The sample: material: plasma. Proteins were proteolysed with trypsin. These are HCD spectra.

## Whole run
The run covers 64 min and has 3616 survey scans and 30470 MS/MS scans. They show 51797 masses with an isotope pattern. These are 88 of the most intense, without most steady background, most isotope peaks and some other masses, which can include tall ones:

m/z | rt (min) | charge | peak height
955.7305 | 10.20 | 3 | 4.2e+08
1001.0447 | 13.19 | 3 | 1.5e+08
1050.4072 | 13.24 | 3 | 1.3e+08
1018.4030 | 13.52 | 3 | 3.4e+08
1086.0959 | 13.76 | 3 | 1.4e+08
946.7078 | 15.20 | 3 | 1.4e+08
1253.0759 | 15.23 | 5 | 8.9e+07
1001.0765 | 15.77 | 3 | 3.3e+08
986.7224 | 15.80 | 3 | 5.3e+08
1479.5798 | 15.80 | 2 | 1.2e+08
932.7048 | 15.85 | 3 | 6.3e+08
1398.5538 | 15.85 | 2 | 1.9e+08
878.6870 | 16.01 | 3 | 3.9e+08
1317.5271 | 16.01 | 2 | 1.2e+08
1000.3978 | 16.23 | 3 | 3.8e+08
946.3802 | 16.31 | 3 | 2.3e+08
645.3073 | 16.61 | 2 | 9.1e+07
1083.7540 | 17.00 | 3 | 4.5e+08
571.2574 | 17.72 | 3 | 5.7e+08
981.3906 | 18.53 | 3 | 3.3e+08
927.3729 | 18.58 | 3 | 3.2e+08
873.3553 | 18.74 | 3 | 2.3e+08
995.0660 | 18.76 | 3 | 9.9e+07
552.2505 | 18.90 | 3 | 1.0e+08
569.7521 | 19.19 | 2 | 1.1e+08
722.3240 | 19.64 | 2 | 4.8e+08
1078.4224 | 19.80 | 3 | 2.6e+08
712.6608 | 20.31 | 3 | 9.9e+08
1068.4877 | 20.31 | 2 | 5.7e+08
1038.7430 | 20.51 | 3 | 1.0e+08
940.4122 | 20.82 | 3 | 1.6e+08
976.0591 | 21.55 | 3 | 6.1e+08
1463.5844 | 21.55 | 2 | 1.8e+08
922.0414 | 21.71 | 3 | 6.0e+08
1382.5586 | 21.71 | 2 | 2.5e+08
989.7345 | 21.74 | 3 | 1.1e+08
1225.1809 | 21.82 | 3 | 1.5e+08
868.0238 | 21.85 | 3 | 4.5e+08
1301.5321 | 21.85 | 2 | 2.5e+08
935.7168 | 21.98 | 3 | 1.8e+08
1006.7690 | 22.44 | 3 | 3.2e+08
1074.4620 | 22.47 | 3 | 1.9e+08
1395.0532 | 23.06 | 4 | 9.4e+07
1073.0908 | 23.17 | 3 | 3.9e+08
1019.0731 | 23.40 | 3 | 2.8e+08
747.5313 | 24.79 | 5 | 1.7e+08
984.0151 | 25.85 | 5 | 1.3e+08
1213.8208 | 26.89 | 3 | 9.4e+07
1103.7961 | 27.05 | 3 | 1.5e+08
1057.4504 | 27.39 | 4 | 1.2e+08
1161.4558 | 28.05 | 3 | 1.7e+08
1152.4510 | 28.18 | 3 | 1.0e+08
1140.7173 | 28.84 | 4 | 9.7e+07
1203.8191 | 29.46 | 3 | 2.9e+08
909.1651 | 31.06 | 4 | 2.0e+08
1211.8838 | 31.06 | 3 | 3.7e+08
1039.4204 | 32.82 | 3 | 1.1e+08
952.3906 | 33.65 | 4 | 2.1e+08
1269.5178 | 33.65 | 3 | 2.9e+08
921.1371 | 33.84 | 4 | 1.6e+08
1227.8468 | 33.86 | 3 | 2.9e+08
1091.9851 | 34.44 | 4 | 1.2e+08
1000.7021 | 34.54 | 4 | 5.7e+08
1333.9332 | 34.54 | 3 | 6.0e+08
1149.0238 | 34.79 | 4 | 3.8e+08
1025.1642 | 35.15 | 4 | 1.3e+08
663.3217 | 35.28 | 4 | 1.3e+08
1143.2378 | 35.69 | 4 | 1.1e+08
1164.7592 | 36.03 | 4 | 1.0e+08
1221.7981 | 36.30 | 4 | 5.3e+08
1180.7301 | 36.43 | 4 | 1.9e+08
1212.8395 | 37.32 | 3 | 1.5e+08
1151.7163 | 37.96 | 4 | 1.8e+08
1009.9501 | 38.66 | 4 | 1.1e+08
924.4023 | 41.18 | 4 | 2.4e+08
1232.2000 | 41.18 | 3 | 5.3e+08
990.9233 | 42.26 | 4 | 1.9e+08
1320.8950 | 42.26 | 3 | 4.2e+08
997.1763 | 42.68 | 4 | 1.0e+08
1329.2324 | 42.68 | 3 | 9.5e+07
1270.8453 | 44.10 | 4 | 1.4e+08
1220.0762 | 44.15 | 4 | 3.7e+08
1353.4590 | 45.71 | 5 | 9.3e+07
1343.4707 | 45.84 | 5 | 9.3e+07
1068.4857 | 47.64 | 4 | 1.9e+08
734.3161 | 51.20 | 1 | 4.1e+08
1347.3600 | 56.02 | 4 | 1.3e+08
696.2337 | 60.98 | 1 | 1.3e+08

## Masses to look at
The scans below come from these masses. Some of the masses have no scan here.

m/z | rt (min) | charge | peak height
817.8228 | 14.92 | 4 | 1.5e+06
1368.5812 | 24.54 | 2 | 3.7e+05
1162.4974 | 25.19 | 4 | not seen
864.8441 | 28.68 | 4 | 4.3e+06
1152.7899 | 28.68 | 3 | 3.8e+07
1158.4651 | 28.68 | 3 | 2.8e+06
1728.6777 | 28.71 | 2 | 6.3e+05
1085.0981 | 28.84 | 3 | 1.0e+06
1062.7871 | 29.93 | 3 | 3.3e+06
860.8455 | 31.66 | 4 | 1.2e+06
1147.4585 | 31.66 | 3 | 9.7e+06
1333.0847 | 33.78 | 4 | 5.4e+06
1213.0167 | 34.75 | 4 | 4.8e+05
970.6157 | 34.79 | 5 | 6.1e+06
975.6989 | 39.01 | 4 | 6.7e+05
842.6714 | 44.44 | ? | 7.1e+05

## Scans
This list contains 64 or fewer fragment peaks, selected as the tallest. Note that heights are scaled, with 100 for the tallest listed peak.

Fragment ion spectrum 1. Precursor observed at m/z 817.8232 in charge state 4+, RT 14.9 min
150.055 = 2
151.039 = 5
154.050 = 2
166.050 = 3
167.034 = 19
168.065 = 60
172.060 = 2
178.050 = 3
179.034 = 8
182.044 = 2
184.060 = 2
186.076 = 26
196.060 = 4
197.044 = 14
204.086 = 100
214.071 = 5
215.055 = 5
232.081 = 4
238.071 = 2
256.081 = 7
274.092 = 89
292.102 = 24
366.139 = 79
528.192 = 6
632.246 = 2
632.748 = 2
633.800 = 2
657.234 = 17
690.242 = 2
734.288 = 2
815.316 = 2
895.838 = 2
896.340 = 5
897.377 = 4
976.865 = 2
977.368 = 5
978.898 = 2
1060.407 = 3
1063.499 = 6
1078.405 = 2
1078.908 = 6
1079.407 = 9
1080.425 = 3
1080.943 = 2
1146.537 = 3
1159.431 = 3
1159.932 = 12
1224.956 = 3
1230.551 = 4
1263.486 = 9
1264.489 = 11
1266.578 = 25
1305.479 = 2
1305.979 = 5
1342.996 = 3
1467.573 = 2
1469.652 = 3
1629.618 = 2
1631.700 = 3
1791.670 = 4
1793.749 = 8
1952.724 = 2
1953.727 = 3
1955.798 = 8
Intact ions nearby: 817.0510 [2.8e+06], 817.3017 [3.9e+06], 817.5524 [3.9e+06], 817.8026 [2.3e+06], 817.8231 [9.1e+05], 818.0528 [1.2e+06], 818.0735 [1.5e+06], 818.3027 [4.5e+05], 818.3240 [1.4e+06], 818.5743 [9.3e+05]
Labelled peaks: no assignments
Shortlist: no peptide assigned

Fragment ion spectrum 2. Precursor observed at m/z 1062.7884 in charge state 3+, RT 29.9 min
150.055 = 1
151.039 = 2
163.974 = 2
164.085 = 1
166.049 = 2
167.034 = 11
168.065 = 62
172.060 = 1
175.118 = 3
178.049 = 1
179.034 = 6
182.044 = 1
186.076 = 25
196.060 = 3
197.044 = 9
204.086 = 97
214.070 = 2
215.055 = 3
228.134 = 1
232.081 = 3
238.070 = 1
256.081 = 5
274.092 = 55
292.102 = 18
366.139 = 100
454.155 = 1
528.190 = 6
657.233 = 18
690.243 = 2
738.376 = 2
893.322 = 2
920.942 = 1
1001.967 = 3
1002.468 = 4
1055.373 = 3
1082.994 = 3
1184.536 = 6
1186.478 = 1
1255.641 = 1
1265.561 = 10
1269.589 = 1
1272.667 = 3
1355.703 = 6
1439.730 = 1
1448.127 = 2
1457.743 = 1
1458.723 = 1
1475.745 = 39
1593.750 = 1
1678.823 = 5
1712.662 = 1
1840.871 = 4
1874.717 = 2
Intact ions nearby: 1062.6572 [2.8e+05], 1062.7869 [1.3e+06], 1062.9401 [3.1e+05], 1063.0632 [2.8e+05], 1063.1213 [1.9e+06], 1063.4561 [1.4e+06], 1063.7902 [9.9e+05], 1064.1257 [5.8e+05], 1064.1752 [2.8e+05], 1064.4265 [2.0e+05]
Labelled peaks: y1 (175.12); b2 (228.13); HexNAc-2H2O (168.07); HexNAc-H2O (186.08); HexNAc (204.09); NeuAc-H2O (274.09); NeuAc (292.10); HexHexNAc (366.14); Hex2HexNAc (528.19); HexHexNAcNeuAc (657.23); Y1(2+) (738.38); Y3(2+) (920.94); Y4(2+) (1001.97); Y5(2+) (1082.99); Y0 (1272.67); Y1 (1475.75); Y2 (1678.82); Y3 (1840.87); Y4(2+) iso1 (1002.47)
Shortlist:
1. LNVEAAN[Glycan:HexNAc4Hex5NeuAc1]WTVR (prob. 90%)

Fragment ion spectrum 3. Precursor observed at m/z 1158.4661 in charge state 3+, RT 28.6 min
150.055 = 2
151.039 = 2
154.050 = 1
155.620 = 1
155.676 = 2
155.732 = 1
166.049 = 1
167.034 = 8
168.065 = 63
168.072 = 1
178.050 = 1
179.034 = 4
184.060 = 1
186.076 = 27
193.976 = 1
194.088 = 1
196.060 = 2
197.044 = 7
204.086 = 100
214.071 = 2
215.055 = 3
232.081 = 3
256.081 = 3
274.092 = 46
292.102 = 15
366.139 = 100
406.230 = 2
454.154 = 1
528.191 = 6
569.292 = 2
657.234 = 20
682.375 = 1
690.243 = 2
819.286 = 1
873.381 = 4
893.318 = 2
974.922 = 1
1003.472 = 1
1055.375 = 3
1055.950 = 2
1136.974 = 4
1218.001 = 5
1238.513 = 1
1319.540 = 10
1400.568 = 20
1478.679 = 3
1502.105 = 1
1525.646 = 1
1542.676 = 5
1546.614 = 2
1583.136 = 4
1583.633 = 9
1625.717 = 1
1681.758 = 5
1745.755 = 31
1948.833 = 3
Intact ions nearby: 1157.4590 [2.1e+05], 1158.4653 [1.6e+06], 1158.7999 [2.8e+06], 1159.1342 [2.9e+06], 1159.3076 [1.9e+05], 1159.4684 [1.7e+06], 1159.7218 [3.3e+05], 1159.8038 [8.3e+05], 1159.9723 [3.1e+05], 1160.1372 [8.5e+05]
Labelled peaks: y4 (406.23); y5 (569.29); y6 (682.38); y9 (1003.47); HexNAc-2H2O (168.07); HexNAc-H2O (186.08); HexNAc (204.09); HexHexNAc (366.14); Hex2HexNAc (528.19); Y1(2+) (873.38); Y2(2+) (974.92); Y3(2+) (1055.95); Y4(2+) (1136.97); Y5(2+) (1218.00); Y0 (1542.68); Y1 (1745.76); Y2 (1948.83)
Shortlist:
1. YDFNSSM[Oxidation]LYSTAK, glycosylated (about 1931 Da of glycan, composition uncertain) (prob. 90%)

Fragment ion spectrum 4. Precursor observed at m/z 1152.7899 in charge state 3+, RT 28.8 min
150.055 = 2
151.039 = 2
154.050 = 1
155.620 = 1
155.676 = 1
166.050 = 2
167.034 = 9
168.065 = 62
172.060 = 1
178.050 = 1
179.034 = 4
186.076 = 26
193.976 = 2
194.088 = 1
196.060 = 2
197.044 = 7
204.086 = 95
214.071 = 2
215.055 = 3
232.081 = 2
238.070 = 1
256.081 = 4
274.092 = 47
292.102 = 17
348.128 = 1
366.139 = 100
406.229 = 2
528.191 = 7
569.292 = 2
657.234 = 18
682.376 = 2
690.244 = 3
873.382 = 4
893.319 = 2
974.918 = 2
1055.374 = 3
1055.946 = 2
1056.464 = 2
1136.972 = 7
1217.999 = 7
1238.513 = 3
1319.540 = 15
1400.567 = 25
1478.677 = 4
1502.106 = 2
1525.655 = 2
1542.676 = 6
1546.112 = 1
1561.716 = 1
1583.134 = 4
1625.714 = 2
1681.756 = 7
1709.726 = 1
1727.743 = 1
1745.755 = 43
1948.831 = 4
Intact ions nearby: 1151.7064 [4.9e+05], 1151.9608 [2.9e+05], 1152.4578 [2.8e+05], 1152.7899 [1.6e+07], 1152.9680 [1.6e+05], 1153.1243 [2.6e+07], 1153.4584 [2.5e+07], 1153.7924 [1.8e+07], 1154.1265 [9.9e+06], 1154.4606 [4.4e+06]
Labelled peaks: y4 (406.23); y5 (569.29); y6 (682.38); HexNAc-2H2O (168.07); HexNAc-H2O (186.08); HexNAc (204.09); NeuAc-H2O (274.09); NeuAc (292.10); HexHexNAc (366.14); Hex2HexNAc (528.19); HexHexNAcNeuAc (657.23); Y1(2+) (873.38); Y2(2+) (974.92); Y3(2+) (1055.95); Y4(2+) (1136.97); Y5(2+) (1218.00); Y0 (1542.68); Y1 (1745.76); Y2 (1948.83)
Shortlist:
1. YDFN[Glycan:HexNAc4Hex5NeuAc1]SSM[Oxidation]LYSTAK (prob. 90%)

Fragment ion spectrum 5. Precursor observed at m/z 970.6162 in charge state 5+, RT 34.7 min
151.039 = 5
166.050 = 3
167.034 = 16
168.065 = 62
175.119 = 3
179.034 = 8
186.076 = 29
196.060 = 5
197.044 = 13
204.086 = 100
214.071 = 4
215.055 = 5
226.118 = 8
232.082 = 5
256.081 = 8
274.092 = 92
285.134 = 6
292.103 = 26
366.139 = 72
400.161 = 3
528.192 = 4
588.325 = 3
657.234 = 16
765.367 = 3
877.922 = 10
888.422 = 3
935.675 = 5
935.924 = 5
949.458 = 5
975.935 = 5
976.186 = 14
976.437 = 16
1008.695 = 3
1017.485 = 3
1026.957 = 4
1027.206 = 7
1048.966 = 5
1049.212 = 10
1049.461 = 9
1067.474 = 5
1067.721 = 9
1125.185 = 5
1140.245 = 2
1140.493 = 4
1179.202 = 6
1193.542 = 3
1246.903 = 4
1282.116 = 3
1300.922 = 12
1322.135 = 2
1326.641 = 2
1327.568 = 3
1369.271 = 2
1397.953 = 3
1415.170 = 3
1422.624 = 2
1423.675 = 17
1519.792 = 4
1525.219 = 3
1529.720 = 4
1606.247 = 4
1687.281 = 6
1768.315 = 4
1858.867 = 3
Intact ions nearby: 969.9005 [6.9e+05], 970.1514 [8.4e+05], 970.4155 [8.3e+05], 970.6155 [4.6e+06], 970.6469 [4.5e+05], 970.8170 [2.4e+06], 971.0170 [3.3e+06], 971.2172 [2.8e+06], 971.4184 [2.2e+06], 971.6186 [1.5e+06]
Labelled peaks: y1 (175.12); y4 (588.33); b2 (285.13); b3 (400.16); b11 (1327.57); HexNAc-2H2O (168.07); HexNAc-H2O (186.08); HexNAc (204.09); NeuAc-H2O (274.09); NeuAc (292.10); HexHexNAc (366.14); Hex2HexNAc (528.19); HexHexNAcNeuAc (657.23); Y1(3+) (949.46); Y4(3+) (1125.19); Y5(3+) (1179.20); Y0(2+) (1322.14); Y1(2+) (1423.68); Y2(2+) (1525.22); Y3(2+) (1606.25); Y4(2+) (1687.28)
Shortlist:
1. FHDVSESTHWTPFLN[Glycan:HexNAc4Hex5NeuAc2]ASVHYIR with an M+1 precursor (prob. 90%)

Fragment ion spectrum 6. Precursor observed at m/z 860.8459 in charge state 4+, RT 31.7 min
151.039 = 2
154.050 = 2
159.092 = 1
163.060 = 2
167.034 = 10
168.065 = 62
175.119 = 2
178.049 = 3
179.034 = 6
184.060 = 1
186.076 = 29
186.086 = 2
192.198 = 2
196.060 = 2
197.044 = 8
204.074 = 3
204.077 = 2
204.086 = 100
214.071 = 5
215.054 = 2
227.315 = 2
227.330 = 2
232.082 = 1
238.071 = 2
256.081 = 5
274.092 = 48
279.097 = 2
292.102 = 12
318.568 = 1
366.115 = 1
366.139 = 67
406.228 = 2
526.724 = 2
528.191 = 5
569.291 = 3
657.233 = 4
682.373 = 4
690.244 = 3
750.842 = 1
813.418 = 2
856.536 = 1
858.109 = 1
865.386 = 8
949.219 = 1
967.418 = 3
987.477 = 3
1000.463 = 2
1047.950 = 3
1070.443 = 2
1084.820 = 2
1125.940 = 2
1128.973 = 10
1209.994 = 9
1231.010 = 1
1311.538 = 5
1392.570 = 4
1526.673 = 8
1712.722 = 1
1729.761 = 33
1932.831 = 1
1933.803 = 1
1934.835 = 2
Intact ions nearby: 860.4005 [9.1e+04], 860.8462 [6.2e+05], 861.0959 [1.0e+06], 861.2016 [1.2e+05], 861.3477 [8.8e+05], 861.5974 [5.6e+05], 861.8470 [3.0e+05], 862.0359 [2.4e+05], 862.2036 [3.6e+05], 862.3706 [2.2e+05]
Labelled peaks: y4 (406.23); y5 (569.29); y6 (682.37); y7 (813.42); y9 (987.48); b2 (279.10); HexNAc-2H2O (168.07); HexNAc-H2O (186.08); HexNAc (204.09); NeuAc-H2O (274.09); NeuAc (292.10); HexHexNAc (366.14); Hex2HexNAc (528.19); HexHexNAcNeuAc (657.23); Y1(2+) (865.39); Y3(2+) (1047.95); Y4(2+) (1128.97); Y5(2+) (1209.99); Y0 (1526.67); Y1 (1729.76); Y2 (1932.83)
Shortlist:
1. YDFN[Glycan:HexNAc4Hex5NeuAc1]SSMLYSTAK (prob. 90%)

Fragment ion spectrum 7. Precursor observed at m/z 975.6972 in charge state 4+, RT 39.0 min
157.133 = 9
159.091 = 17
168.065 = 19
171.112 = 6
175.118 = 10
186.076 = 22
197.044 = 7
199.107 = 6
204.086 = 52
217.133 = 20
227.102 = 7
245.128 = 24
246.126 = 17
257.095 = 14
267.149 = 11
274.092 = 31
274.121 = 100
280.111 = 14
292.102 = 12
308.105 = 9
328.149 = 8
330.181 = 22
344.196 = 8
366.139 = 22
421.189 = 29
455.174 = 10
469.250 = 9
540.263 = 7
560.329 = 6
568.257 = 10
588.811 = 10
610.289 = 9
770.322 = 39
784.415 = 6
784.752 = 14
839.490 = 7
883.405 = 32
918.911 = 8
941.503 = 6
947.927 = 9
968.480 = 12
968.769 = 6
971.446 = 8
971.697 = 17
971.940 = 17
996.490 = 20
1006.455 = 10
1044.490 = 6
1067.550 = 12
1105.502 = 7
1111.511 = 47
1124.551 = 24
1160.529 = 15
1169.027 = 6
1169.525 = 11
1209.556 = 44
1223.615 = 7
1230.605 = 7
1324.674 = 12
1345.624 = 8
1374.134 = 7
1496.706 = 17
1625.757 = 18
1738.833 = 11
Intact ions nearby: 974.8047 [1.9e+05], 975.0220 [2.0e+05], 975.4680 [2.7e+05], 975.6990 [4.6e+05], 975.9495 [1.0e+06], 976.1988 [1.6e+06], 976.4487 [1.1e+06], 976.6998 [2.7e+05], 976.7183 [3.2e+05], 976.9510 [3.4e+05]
Labelled peaks: y1 (175.12); y5 (610.29); y6 (770.32); y7 (883.41); y8 (996.49); y9 (1124.55); y10 (1223.62); y11 (1324.67); y13 (1496.71); y14 (1625.76); y15 (1738.83); y30(3+) (1111.51); y31(3+) (1160.53); y32(3+) (1209.56); b2 (274.12); b3 (421.19); b4 (568.26); b26(3+) (968.77); b27(3+) (1006.46); y18-NH3(2+) (1044.49); a2 (246.13); a4 (540.26); prec-NH3(4+) (971.45); FP-CO internal (217.13); FP internal (245.13); C[Carbamidomethyl]F-CO internal (280.11); C[Carbamidomethyl]F internal (308.11); PFV internal (344.20); C[Carbamidomethyl]FF internal (455.17); prec-NH3(4+) iso1 (971.70); prec-NH3(4+) iso2 (971.94)
Shortlist:
1. LC[Carbamidomethyl]FFPFVENGHSESSGQTHLEGDTVQIIC[Carbamidomethyl]NTGYR (prob. 90%)

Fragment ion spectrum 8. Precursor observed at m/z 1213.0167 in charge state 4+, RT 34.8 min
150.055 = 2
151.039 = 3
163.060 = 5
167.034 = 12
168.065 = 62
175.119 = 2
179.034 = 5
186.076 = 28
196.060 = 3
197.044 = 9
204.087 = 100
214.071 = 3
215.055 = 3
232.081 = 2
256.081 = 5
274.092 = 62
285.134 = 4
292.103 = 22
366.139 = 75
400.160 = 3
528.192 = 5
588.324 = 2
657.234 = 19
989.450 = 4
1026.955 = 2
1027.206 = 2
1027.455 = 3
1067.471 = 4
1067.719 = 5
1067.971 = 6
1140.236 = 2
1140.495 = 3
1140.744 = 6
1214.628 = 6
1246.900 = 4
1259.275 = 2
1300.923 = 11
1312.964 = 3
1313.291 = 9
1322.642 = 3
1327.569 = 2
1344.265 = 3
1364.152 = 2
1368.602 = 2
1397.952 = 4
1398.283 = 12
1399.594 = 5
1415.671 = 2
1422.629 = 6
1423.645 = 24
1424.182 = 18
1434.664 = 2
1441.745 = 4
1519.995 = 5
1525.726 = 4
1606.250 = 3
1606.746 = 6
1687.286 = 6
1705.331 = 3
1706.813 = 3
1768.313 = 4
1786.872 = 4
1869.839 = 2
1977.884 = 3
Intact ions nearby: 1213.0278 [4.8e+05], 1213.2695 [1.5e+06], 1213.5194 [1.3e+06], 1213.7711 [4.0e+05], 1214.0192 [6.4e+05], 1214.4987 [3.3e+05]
Labelled peaks: no assignments
Shortlist: unidentified

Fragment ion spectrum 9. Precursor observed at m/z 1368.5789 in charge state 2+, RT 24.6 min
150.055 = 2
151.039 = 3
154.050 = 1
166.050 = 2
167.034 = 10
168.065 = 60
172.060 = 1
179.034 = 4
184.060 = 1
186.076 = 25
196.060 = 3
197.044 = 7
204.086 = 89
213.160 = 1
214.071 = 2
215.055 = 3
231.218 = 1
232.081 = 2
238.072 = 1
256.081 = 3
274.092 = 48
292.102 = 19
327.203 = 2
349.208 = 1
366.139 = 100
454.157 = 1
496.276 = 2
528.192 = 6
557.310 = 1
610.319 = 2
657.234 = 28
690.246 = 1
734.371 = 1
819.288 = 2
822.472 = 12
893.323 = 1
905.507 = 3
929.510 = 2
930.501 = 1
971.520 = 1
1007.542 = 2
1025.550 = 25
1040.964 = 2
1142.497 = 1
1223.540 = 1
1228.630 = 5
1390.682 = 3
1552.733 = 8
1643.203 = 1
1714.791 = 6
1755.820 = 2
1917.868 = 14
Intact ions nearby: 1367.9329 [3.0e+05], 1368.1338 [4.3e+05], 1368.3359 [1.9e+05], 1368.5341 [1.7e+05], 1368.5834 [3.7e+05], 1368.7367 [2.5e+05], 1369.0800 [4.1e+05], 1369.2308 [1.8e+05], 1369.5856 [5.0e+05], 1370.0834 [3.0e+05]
Labelled peaks: y3 (349.21); y4 (496.28); y5 (610.32); b2 (213.16); b3 (327.20); b5-H2O (557.31); HexNAc-2H2O (168.07); HexNAc-H2O (186.08); HexNAc (204.09); NeuAc-H2O (274.09); NeuAc (292.10); HexHexNAc (366.14); Hex2HexNAc (528.19); HexHexNAcNeuAc (657.23); Y0 (822.47); Y1 (1025.55); Y2 (1228.63); Y3 (1390.68); Y4 (1552.73); Y5 (1714.79)
Shortlist:
1. VLN[Glycan:HexNAc4Hex5NeuAc1]FTTK (prob. 90%)

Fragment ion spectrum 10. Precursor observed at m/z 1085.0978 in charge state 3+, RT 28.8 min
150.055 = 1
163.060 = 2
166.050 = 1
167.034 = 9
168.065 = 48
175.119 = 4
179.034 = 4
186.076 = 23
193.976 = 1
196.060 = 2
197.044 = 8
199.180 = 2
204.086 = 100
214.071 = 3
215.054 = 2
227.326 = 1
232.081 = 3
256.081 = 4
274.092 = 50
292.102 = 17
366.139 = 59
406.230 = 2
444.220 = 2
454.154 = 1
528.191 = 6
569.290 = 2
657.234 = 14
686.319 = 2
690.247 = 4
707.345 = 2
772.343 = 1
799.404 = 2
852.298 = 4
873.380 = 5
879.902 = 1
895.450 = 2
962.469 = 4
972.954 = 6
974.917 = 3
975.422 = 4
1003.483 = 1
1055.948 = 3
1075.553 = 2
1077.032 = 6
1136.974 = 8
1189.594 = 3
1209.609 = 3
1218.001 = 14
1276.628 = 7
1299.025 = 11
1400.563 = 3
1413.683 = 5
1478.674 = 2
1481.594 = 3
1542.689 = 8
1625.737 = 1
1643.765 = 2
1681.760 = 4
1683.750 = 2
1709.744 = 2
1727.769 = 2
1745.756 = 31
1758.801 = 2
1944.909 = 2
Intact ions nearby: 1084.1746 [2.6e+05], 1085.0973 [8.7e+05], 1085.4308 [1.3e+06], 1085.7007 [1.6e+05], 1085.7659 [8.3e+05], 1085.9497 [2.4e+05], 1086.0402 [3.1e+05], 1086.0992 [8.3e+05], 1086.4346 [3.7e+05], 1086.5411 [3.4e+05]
Labelled peaks: y4 (406.23); y5 (569.29); y9 (1003.48); HexNAc-2H2O (168.07); HexNAc-H2O (186.08); HexNAc (204.09); NeuAc-H2O (274.09); NeuAc (292.10); HexHexNAc (366.14); Hex2HexNAc (528.19); HexHexNAcNeuAc (657.23); Y1(2+) (873.38); Y2(2+) (974.92); Y3(2+) (1055.95); Y4(2+) (1136.97); Y5(2+) (1218.00); Y0 (1542.69); Y1 (1745.76); Y2(2+) iso1 (975.42)
Shortlist:
1. YDFN[Glycan:HexNAc3Hex5NeuAc1]SSM[Oxidation]LYSTAK (prob. 90%)

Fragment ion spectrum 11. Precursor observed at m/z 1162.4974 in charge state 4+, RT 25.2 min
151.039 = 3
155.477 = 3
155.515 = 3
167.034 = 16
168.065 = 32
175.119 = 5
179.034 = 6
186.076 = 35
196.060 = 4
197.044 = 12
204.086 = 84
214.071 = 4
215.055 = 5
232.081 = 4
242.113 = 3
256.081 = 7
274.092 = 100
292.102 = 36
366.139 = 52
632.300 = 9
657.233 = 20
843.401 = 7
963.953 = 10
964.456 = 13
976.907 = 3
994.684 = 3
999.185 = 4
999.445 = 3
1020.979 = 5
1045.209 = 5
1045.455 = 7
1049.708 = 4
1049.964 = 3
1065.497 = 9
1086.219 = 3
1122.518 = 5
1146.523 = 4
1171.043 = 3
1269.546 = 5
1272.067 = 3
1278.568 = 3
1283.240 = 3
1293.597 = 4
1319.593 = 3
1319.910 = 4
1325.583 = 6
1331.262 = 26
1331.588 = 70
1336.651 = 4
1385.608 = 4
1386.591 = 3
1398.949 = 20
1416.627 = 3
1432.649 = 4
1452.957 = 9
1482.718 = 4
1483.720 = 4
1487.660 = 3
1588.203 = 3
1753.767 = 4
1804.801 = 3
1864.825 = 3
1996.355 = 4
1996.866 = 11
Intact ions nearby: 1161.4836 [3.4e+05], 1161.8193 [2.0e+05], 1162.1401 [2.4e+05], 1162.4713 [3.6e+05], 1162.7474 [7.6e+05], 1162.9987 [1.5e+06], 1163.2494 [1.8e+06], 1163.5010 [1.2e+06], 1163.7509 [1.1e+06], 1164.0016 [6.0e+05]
Labelled peaks: no assignments
Shortlist: not identified

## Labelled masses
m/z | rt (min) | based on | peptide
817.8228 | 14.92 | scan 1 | unknown
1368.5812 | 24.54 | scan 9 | VLN[Glycan:HexNAc4Hex5NeuAc1]FTTK
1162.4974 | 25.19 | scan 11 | unknown
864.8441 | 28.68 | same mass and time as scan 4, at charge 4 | YDFN[Glycan:HexNAc4Hex5NeuAc1]SSM[Oxidation]LYSTAK
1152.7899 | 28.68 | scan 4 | YDFN[Glycan:HexNAc4Hex5NeuAc1]SSM[Oxidation]LYSTAK
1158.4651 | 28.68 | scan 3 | YDFNSSM[Oxidation]LYSTAK, glycosylated (about 1931 Da of glycan, composition uncertain)
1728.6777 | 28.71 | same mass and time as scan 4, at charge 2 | YDFN[Glycan:HexNAc4Hex5NeuAc1]SSM[Oxidation]LYSTAK
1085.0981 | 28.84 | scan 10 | YDFN[Glycan:HexNAc3Hex5NeuAc1]SSM[Oxidation]LYSTAK
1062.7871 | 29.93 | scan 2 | LNVEAAN[Glycan:HexNAc4Hex5NeuAc1]WTVR
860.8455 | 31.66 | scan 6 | YDFN[Glycan:HexNAc4Hex5NeuAc1]SSMLYSTAK
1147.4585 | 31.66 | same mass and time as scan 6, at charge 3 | YDFN[Glycan:HexNAc4Hex5NeuAc1]SSMLYSTAK
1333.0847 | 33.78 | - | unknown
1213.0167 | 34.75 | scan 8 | unknown
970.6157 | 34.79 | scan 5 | FHDVSESTHWTPFLN[Glycan:HexNAc4Hex5NeuAc2]ASVHYIR with an M+1 precursor
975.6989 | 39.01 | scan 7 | LC[Carbamidomethyl]FFPFVENGHSESSGQTHLEGDTVQIIC[Carbamidomethyl]NTGYR
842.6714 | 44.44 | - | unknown